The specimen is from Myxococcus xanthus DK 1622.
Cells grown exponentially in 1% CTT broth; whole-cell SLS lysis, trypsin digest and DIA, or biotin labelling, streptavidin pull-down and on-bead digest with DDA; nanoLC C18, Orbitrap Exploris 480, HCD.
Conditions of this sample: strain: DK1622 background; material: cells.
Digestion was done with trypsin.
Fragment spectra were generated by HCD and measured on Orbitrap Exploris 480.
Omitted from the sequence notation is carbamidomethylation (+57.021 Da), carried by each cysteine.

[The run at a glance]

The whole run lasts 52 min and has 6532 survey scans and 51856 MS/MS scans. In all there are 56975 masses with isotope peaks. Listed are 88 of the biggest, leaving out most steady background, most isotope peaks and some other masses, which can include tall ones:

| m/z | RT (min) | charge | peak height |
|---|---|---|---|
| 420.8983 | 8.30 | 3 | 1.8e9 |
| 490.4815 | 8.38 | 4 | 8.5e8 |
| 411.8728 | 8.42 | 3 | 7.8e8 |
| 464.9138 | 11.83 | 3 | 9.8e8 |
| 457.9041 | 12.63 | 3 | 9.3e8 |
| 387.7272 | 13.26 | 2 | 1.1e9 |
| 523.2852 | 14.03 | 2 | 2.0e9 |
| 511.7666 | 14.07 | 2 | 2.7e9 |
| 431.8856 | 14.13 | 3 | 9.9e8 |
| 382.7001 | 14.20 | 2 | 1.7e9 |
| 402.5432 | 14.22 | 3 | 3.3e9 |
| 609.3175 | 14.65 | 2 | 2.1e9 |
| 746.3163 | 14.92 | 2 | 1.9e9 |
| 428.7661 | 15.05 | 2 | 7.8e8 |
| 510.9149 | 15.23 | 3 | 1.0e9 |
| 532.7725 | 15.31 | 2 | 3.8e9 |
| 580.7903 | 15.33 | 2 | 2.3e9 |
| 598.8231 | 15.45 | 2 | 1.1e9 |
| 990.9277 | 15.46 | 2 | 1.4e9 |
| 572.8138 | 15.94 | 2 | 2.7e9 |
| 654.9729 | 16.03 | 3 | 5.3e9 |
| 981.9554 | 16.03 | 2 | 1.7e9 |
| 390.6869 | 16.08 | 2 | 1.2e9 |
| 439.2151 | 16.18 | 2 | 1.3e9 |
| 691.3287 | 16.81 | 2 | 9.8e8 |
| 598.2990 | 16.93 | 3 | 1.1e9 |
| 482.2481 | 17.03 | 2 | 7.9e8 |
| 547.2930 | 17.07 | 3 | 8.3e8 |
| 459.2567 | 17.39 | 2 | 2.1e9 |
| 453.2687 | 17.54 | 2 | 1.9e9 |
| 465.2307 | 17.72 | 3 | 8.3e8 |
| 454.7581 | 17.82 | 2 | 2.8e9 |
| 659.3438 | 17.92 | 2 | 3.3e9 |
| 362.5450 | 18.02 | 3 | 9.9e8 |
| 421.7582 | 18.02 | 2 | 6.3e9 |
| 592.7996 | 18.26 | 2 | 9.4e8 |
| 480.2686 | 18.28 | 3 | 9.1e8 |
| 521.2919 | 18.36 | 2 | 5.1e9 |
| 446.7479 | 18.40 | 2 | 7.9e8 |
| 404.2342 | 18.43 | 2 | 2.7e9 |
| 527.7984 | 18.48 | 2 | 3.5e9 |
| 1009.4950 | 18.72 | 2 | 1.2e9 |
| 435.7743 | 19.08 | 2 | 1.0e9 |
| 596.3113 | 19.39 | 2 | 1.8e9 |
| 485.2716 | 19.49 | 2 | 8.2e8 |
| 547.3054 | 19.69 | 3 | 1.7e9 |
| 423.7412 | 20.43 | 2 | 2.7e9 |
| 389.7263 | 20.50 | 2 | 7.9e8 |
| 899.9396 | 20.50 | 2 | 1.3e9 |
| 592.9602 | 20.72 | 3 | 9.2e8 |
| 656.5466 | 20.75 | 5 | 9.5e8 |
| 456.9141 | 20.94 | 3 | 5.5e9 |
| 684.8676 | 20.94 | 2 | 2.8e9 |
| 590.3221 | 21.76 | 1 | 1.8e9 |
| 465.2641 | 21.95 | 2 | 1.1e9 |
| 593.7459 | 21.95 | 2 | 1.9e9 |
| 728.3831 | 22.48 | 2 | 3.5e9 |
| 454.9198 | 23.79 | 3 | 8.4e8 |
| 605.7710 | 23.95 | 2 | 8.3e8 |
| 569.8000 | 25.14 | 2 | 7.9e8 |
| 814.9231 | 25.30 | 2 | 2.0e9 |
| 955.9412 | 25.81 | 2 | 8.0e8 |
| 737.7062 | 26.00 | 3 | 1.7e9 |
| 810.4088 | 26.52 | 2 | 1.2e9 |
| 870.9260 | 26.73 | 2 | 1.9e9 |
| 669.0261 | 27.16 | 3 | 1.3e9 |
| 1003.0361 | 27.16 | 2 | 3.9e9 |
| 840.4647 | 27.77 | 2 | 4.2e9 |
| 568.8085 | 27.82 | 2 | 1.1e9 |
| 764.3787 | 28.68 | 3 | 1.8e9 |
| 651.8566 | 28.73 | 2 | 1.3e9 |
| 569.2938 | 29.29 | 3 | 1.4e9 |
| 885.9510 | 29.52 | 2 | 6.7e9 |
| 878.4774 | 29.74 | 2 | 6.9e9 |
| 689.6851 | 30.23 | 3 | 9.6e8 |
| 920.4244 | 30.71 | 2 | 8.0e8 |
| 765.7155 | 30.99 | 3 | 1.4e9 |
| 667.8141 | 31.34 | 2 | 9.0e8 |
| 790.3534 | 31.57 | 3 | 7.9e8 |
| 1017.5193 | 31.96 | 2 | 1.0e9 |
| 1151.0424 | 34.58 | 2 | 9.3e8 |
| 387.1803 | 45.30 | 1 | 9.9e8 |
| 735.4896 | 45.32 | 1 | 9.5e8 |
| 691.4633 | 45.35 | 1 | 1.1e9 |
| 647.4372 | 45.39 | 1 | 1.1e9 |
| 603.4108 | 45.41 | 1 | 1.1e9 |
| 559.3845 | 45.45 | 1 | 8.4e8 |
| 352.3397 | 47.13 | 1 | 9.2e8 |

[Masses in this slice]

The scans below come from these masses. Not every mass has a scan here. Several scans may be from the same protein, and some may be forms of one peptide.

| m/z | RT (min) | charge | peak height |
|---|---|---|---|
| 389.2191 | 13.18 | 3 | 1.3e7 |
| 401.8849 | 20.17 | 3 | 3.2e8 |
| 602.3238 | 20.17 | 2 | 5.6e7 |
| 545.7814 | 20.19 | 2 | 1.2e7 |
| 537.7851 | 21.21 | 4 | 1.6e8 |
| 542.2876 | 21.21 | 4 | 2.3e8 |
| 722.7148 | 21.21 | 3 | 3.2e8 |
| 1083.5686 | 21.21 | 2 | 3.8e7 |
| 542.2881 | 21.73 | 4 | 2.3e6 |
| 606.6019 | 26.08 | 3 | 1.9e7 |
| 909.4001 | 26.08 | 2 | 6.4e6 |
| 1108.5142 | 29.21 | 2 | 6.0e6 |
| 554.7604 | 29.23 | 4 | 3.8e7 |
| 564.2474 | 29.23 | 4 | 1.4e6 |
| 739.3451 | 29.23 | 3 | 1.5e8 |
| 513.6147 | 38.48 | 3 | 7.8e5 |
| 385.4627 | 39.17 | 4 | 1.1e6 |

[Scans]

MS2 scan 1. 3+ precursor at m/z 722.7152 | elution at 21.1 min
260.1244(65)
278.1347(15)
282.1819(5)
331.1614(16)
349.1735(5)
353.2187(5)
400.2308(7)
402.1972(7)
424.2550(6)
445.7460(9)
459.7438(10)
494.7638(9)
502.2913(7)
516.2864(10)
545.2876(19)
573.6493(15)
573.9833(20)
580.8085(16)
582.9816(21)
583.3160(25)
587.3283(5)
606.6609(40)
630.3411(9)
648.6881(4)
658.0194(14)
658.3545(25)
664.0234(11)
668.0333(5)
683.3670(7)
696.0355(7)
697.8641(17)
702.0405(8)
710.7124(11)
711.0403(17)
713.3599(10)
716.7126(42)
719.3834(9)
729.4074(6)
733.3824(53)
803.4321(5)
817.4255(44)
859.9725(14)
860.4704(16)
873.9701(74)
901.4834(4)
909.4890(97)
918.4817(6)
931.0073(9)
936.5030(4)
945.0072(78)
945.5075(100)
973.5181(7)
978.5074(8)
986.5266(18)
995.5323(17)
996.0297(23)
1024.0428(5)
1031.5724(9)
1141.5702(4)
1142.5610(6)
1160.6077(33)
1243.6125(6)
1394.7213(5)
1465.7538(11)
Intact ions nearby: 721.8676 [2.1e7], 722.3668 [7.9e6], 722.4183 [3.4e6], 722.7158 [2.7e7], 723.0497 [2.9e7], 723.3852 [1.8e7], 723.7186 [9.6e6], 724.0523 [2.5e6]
Peak identities: 278.1347: y3 +TGT | 349.1735: y4 +A | 909.4890: y10 | 400.2308: b3 +RKD | 918.4817: b8 | 459.7438: b8++ | 1031.5724: b9 +I | 516.2864: b9++ | 1160.6077: b10 +E | 580.8085: b10++ | 1394.7213: b12 +PH | 697.8641: b12++ | 1465.7538: b13 +A | 733.3824: b13++ | 817.4255: b15++ +PA | 873.9701: b16++ +I | 945.0072: b18++ +AA | 995.5323: b19++ +T | 1024.0428: b20++ +G | 260.1244: y3-H2O | 331.1614: y4-H2O | 402.1972: y5-H2O | 683.3670: y8-H2O | 494.7638: y11-H2O++ | 936.5030: b18-NH3++ | 986.5266: b19-H2O++ | 716.7126: precursor-H2O+++ | 282.1819: PAI internal | 353.2187: APAI internal | 424.2550: PAIAA internal | 587.3283: PHAPAI internal | 945.5075: b18++ isotope | 996.0297: b19++ isotope
Best candidate: RKDGQYGLIEPHAPAIAATGT, probability 0.99
Source protein: Ribosome hibernation promoting factor (yfiA, Q1DDE8)

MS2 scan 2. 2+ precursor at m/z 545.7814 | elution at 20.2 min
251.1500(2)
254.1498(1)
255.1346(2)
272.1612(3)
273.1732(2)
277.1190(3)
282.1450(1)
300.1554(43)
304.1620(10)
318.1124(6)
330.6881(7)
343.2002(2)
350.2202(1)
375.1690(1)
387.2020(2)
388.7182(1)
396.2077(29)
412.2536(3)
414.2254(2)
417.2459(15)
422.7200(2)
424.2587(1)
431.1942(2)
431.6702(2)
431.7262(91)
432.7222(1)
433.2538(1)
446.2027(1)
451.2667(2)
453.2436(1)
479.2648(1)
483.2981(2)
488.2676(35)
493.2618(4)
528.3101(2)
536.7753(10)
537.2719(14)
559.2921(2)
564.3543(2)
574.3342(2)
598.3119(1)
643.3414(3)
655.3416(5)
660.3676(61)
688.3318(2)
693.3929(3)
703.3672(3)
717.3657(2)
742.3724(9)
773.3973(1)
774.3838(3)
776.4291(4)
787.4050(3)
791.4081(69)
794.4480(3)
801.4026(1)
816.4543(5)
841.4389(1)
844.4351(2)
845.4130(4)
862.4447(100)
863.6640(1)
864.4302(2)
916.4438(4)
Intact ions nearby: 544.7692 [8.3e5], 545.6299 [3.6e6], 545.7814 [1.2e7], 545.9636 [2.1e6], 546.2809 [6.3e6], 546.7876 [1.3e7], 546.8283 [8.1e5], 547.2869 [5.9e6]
Peak identities: 304.1620: y2 +ER | 417.2459: y3 +I | 273.1732: y4++ +K | 660.3676: y5 +D | 330.6881: y5++ | 791.4081: y6 +M | 396.2077: y6++ | 862.4447: y7 +A | 431.7262: y7++ | 488.2676: y8++ +L | 300.1554: b3 +DLA | 431.1942: b4 +M | 787.4050: b7 +DKI | 916.4438: b8 +E | 528.3101: y4-NH3 | 643.3414: y5-NH3 | 773.3973: y6-H2O | 774.3838: y6-NH3 | 387.2020: y6-H2O++ | 844.4351: y7-H2O | 845.4130: y7-NH3 | 422.7200: y7-H2O++ | 479.2648: y8-H2O++ | 282.1450: b3-H2O | 272.1612: a3 | 536.7753: precursor-H2O++ | 537.2719: precursor-NH3++ | 318.1124: AMD internal | 375.1690: MDK internal
Best candidate: DLAMDKIER, probability 0.99
Source protein: Ribosome hibernation promoting factor (yfiA, Q1DDE8)

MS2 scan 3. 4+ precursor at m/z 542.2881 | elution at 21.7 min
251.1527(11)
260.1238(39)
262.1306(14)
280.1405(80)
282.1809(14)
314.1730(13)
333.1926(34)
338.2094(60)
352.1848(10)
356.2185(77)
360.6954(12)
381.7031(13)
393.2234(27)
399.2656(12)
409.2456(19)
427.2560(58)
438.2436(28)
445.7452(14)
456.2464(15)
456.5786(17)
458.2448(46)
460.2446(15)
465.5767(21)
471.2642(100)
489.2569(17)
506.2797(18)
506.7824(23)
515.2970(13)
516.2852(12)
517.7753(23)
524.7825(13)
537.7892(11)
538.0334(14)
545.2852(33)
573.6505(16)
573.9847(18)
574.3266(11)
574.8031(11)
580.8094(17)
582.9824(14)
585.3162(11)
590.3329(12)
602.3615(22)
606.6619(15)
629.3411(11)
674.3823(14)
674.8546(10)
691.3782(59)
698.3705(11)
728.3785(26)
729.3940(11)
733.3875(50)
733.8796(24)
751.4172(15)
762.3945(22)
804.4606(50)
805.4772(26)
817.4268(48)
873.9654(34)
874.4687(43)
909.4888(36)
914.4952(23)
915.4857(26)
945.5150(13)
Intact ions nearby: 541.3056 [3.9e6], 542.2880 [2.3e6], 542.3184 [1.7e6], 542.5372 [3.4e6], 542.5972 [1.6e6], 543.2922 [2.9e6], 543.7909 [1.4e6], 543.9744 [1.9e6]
Same neutral mass as scan 1, in a different charge state. Recurring here: scan 1's b9++, b10++, b13++, b15++, b16++ and y10.
Peak identities: 909.4888: y10 | 585.3162: b5 | 516.2852: b9++ | 580.8094: b10++ +E | 629.3411: b11++ +P | 465.5767: b12+++ +H | 733.3875: b13++ +A | 489.2569: b13+++ | 817.4268: b15++ +PA | 545.2852: b15+++ | 873.9654: b16++ +I | 582.9824: b16+++ | 606.6619: b17+++ +A | 260.1238: y3-H2O | 537.7892: precursor-H2O++++ | 538.0334: precursor-NH3++++ | 282.1809: PAI internal | 338.2094: LIE-H2O internal | 356.2185: LIE internal | 874.4687: b16++ isotope
Best candidate: RKDGQYGLIEPHAPAIAATGT, probability 0.90
Source protein: Ribosome hibernation promoting factor (yfiA, Q1DDE8)

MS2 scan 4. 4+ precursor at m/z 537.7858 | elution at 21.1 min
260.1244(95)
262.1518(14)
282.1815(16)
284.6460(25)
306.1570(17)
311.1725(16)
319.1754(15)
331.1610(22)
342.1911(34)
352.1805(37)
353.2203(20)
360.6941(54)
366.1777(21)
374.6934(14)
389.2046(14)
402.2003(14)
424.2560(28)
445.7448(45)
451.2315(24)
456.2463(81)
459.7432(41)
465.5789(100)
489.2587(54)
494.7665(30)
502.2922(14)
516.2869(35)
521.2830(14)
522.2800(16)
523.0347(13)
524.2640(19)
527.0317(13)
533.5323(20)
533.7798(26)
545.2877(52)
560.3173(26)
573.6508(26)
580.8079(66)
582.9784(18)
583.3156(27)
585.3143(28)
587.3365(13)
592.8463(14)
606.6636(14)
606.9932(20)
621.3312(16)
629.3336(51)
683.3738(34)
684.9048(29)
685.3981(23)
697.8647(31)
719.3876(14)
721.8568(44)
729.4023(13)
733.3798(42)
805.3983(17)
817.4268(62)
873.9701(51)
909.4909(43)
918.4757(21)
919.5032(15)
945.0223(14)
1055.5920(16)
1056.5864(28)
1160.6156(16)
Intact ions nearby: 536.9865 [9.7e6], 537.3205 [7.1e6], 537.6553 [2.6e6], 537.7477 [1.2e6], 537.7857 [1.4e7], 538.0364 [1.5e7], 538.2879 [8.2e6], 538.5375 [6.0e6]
Relative to scan 3, the neutral mass is about 18.01 Da lighter. Shared peaks include that scan's b12+++, b13++, b13+++, b15++, b15+++, b16++, b16+++ and b17+++.
Peak identities: 260.1244: y3 +T[Dehydrated]GT | 331.1610: y4 +A | 402.2003: y5 +A | 683.3738: y8 +PAI | 494.7665: y11++ +PHA | 585.3143: b5 | 374.6934: b6++ +Y | 805.3983: b7 +G | 918.4757: b8 +L | 459.7432: b8++ | 516.2869: b9++ +I | 1160.6156: b10 +E | 580.8079: b10++ | 629.3336: b11++ +P | 697.8647: b12++ +H | 465.5789: b12+++ | 733.3798: b13++ +A | 489.2587: b13+++ | 817.4268: b15++ +PA | 545.2877: b15+++ | 873.9701: b16++ +I | 582.9784: b16+++ | 909.4909: b17++ +A | 606.6636: b17+++ | 284.6460: b5-NH3++ | 366.1777: b6-NH3++ | 451.2315: b8-NH3++ | 533.5323: precursor-NH3++++ | 282.1815: PAI internal | 306.1570: PHA internal | 353.2203: APAI internal | 424.2560: PAIAA internal | 533.7798: precursor-NH3++++ isotope | 583.3156: b16+++ isotope | 606.9932: b17+++ isotope
Best candidate: RKDGQYGLIEPHAPAIAAT[Dehydrated]GT, probability 0.50; alternatively RKDGQYGLIEPHAPAIAATGT[Dehydrated], probability 0.35
The fragments leave the site open.
Source protein: Ribosome hibernation promoting factor (yfiA, Q1DDE8)

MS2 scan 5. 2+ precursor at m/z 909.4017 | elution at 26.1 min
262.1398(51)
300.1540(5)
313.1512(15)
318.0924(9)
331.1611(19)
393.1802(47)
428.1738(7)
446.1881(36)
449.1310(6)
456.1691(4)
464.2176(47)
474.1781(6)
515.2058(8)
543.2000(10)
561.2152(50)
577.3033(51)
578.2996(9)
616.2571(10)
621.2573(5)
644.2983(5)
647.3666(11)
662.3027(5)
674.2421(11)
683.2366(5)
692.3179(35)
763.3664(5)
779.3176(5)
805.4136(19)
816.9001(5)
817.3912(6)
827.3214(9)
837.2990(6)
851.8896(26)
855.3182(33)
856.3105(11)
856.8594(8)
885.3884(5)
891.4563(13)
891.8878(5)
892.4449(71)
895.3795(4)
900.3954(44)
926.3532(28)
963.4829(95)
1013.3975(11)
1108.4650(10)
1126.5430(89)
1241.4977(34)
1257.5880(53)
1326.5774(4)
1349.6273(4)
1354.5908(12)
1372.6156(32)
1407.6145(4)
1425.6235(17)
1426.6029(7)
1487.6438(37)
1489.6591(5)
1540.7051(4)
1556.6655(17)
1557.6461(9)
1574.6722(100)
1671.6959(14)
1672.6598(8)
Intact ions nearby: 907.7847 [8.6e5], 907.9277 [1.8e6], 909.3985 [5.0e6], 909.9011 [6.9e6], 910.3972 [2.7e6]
Peak identities: 262.1398: y2 +DK | 393.1802: y3 +M | 464.2176: y4 +A | 577.3033: y5 +L | 805.4136: y7 +ID | 892.4449: y8 +S | 963.4829: y9 +A | 1126.5430: y10 +Y | 1257.5880: y11 +M | 1372.6156: y12 +D | 1487.6438: y13 +D | 1574.6722: y14 +S | 851.8896: y15++ +K | 331.1611: b3 +DKS | 446.1881: b4 +D | 561.2152: b5 +D | 855.3182: b7 +MY | 926.3532: b8 +A | 1013.3975: b9 +S | 1241.4977: b11 +ID | 621.2573: b11++ | 1354.5908: b12 +L | 1425.6235: b13 +A | 1556.6655: b14 +M | 1671.6959: b15 +D | 1557.6461: y14-NH3 | 313.1512: b3-H2O | 428.1738: b4-H2O | 543.2000: b5-H2O | 674.2421: b6-H2O | 1108.4650: b10-H2O | 1407.6145: b13-H2O | 827.3214: a7 | 900.3954: precursor-H2O++ | 300.1540: DLA internal | 318.0924: SDD internal | 449.1310: SDDM internal
Best candidate: DKSDDMYASIDLAMDK, probability 0.99
Source protein: Ribosome hibernation promoting factor (yfiA, Q1DDE8)

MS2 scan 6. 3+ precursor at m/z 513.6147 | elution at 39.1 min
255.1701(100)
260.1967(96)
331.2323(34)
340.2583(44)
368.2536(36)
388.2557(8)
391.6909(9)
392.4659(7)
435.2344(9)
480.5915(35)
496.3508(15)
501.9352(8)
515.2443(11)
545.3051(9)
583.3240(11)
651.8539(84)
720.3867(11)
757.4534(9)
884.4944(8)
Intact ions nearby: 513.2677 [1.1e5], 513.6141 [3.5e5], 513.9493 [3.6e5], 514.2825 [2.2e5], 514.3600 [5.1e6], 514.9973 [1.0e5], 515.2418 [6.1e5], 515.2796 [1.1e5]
Peak identities: 545.3051: y4 | 757.4534: y6 +LV | 583.3240: y9++ +RHD | 651.8539: y10++ +H | 720.3867: y11++ +H | 480.5915: y11+++ | 391.6909: b6++
Best candidate: VHHRHDLVEQLR, probability 0.90
Source protein: Ribosome hibernation promoting factor (yfiA, Q1DDE8)

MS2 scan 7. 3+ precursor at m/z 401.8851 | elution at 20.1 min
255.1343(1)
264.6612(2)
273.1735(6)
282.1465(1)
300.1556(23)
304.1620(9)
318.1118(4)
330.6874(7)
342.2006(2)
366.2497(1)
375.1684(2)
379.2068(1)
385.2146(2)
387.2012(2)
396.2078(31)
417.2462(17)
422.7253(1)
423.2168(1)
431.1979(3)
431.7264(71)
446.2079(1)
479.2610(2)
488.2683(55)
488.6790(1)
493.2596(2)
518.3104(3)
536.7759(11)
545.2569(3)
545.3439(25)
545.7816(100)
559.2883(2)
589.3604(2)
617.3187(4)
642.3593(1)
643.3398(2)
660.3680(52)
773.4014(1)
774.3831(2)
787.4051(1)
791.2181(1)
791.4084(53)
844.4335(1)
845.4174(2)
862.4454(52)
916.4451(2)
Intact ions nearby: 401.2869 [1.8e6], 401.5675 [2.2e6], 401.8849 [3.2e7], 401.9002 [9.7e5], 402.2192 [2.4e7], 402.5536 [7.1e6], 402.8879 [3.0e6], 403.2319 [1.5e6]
Relative to scan 2, this peptide measures about 113.09 Da heavier. The two peak together, so the shorter may have broken off the longer in the ion source. The peaks in common include scan 2's y4++, y5, y5++, y6, y6++, y7, y7++ and y8++.
Peak identities: 304.1620: y2 +ER | 417.2462: y3 +I | 545.3439: y4 +K | 273.1735: y4++ | 660.3680: y5 +D | 330.6874: y5++ | 791.4084: y6 +M | 396.2078: y6++ | 862.4454: y7 +A | 431.7264: y7++ | 488.2683: y8++ +L | 545.7816: y9++ +D | 342.2006: b3 +IDL | 787.4051: b7 | 264.6612: y4-NH3++ | 642.3593: y5-H2O | 643.3398: y5-NH3 | 773.4014: y6-H2O | 774.3831: y6-NH3 | 387.2012: y6-H2O++ | 844.4335: y7-H2O | 845.4174: y7-NH3 | 422.7253: y7-H2O++ | 423.2168: y7-NH3++ | 479.2610: y8-H2O++ | 536.7759: y9-H2O++ | 300.1556: DLA internal | 318.1118: AMD internal | 375.1684: MDK internal | 431.1979: DLAM internal | 446.2079: AMDK internal
Best candidate: IDLAMDKIER, probability 0.99
Source protein: Ribosome hibernation promoting factor (yfiA, Q1DDE8)

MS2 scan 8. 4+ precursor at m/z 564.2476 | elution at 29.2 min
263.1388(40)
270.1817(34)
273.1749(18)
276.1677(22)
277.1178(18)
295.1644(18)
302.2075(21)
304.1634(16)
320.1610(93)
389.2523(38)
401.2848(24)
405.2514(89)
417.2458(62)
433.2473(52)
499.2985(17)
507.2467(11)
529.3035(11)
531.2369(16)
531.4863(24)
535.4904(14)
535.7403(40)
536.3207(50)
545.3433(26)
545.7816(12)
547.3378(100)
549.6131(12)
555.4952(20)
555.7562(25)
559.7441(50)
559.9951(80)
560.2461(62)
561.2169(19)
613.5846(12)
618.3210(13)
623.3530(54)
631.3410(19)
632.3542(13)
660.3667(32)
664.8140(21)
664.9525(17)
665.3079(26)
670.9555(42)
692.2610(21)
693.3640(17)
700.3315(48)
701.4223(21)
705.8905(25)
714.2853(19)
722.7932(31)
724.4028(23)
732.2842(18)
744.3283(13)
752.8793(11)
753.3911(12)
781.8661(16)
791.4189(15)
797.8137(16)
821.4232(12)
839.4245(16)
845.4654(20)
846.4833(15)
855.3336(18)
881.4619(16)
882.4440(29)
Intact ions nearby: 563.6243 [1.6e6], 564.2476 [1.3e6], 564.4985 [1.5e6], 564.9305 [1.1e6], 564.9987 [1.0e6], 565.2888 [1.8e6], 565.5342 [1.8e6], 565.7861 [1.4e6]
Relative to scan 7, this peptide measures about 1050.33 Da heavier. Recurring here: scan 7's y2, y3, y4, y4++, y5 and y6.
Peak identities: 304.1634: y2 +ER | 417.2458: y3 +I | 545.3433: y4 +K | 273.1749: y4++ | 660.3667: y5 +D | 791.4189: y6 +M | 664.8140: y11++ | 700.3315: y12++ +A | 781.8661: y13++ +Y | 670.9555: y17+++ | 535.4904: y18++++ +K | 561.2169: b5 | 692.2610: b6 +M | 855.3336: b7 +Y | 732.2842: b13++ | 797.8137: b14++ +M | 555.7562: y9-H2O++ | 559.7441: precursor-H2O++++ | 559.9951: precursor-NH3++++ | 560.2461: precursor-NH3++++ isotope
Best candidate: DKSDDMYASIDLAMDKIER + a calcium ion in place of two protons (+37.947 Da) (site open), probability 0.90
Source protein: Ribosome hibernation promoting factor (yfiA, Q1DDE8)

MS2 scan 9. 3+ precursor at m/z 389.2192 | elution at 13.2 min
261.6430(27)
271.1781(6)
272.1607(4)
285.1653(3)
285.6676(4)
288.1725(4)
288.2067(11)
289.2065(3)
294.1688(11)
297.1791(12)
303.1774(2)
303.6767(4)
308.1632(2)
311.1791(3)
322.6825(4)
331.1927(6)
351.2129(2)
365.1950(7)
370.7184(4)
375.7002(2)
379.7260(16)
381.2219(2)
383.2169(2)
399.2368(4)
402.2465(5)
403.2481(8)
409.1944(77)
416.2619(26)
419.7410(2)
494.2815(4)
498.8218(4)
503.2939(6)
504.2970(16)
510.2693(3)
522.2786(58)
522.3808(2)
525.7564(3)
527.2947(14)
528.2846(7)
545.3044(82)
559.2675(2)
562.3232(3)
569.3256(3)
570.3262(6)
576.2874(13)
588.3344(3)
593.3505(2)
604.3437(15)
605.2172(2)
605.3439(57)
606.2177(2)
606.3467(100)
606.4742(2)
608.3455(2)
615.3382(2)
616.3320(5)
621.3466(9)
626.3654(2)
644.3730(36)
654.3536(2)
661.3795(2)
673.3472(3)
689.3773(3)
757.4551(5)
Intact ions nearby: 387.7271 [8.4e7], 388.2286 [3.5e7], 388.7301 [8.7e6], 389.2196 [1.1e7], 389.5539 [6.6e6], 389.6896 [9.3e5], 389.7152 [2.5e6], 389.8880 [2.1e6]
Peak identities: 288.2067: y2 +LR | 416.2619: y3 +Q | 545.3044: y4 +E | 644.3730: y5 +V | 757.4551: y6 +L | 294.1688: b2 +RH | 409.1944: b3 +D | 522.2786: b4 +L | 261.6430: b4++ | 621.3466: b5 +V | 311.1791: b5++ | 375.7002: b6++ +E | 271.1781: y2-NH3 | 399.2368: y3-NH3 | 527.2947: y4-H2O | 626.3654: y5-H2O | 370.7184: y6-NH3++ | 494.2815: a4 | 593.3505: a5 | 383.2169: precursor-H2O+++
Best candidate: RHDLVEQLR, probability 0.99
Source protein: Ribosome hibernation promoting factor (yfiA, Q1DDE8)

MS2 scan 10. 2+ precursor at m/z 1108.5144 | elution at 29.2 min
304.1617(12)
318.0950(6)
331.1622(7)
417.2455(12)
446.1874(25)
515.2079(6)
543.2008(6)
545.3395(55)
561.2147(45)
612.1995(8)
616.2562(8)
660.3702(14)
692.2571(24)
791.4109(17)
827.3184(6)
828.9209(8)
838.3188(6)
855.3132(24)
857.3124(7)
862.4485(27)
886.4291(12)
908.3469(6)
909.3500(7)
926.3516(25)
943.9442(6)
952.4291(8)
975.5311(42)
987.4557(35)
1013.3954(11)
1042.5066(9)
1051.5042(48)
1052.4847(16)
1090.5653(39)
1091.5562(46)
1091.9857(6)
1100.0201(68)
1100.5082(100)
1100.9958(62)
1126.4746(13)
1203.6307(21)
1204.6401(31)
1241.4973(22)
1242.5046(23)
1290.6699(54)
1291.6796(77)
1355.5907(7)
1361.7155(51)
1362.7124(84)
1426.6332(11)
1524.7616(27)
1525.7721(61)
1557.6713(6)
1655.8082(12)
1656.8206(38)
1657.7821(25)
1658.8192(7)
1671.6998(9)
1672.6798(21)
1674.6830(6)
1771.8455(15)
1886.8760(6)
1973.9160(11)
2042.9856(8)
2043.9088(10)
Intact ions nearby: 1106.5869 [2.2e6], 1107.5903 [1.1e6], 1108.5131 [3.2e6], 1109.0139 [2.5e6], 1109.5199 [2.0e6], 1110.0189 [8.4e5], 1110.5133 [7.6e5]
Relative to scan 8, this peptide measures about 37.95 Da lighter. Recurring here: that scan's b5, b6, y2, y3, y4, y5 and y6.
Peak identities: 304.1617: y2 +ER | 417.2455: y3 +I | 545.3395: y4 +K | 660.3702: y5 +D | 791.4109: y6 +M | 862.4485: y7 +A | 975.5311: y8 +L | 1090.5653: y9 +D | 1203.6307: y10 +I | 1290.6699: y11 +S | 1361.7155: y12 +A | 1524.7616: y13 +Y | 1655.8082: y14 +M | 331.1622: b3 +DKS | 446.1874: b4 +D | 561.2147: b5 +D | 692.2571: b6 +M | 855.3132: b7 +Y | 926.3516: b8 +A | 1013.3954: b9 +S | 1126.4746: b10 +I | 1241.4973: b11 +D | 1671.6998: b15 | 1042.5066: y18-NH3++ | 543.2008: b5-H2O | 908.3469: b8-H2O | 827.3184: a7 | 1100.0201: precursor-NH3++ | 318.0950: SDD internal | 1242.5046: b11 isotope | 1291.6796: y11 isotope | 1362.7124: y12 isotope
Best candidate: DKSDDMYASIDLAMDKIER, probability 0.99
Source protein: Ribosome hibernation promoting factor (yfiA, Q1DDE8)

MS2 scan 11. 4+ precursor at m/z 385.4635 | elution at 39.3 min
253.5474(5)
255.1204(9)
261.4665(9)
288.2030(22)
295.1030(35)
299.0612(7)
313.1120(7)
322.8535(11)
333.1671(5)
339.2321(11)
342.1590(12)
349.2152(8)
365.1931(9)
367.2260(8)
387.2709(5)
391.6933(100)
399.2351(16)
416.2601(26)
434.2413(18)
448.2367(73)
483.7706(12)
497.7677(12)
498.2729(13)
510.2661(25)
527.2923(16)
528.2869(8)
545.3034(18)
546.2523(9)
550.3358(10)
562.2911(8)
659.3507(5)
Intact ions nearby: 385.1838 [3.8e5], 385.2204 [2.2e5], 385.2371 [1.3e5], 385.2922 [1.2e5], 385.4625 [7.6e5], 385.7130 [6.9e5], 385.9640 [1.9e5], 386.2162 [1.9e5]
Relative to scan 9, this peptide measures about 373.19 Da heavier. Shared peaks include scan 9's y2, y3 and y4. Shifted by that mass, divided by the ion's charge: scan 9's b4++ to 448.2367 (b7++ here), b5++ to 497.7677 (b8++ here), b6++ to 562.2911 (b9++ here).
Peak identities: 288.2030: y2 +LR | 416.2601: y3 +Q | 545.3034: y4 +E | 391.6933: b6++ | 261.4665: b6+++ | 448.2367: b7++ +L | 497.7677: b8++ +V | 562.2911: b9++ +E | 399.2351: y3-NH3 | 527.2923: y4-H2O | 546.2523: HRHD internal | 498.2729: b8++ isotope
Best candidate: VHHRHDLVEQLR, probability 0.90
Source protein: Ribosome hibernation promoting factor (yfiA, Q1DDE8)

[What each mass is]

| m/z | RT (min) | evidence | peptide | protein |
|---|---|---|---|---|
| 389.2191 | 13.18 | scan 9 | RHDLVEQLR | yfiA |
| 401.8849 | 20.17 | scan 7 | IDLAMDKIER | yfiA |
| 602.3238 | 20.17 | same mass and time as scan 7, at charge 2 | IDLAMDKIER | yfiA |
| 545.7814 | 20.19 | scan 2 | DLAMDKIER | yfiA |
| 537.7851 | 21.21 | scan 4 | RKDGQYGLIEPHAPAIAAT[Dehydrated]GT (site uncertain) | yfiA |
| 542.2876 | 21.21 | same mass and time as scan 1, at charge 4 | RKDGQYGLIEPHAPAIAATGT | yfiA |
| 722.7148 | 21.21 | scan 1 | RKDGQYGLIEPHAPAIAATGT | yfiA |
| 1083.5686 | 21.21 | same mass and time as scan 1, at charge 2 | RKDGQYGLIEPHAPAIAATGT | yfiA |
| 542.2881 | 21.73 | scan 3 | RKDGQYGLIEPHAPAIAATGT | yfiA |
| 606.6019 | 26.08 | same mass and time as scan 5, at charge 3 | DKSDDMYASIDLAMDK | yfiA |
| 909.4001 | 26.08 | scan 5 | DKSDDMYASIDLAMDK | yfiA |
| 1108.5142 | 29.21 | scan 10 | DKSDDMYASIDLAMDKIER | yfiA |
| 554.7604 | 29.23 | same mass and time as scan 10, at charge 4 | DKSDDMYASIDLAMDKIER | yfiA |
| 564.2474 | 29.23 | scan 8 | DKSDDMYASIDLAMDKIER and a calcium ion in place of two protons (+37.947 Da), position not fixed by the fragments | yfiA |
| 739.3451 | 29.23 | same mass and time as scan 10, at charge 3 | DKSDDMYASIDLAMDKIER | yfiA |
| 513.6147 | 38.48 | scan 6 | VHHRHDLVEQLR | yfiA |
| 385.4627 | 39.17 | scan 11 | VHHRHDLVEQLR | yfiA |

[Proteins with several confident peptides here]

- Scans 1, 2, 3, 4, 5, 6, 7, 8, 9, 10 and 11: 7 peptides of Ribosome hibernation promoting factor (yfiA, Q1DDE8). These scans cover residues 65-83, 101-112 and 201-221 of its 221 residues.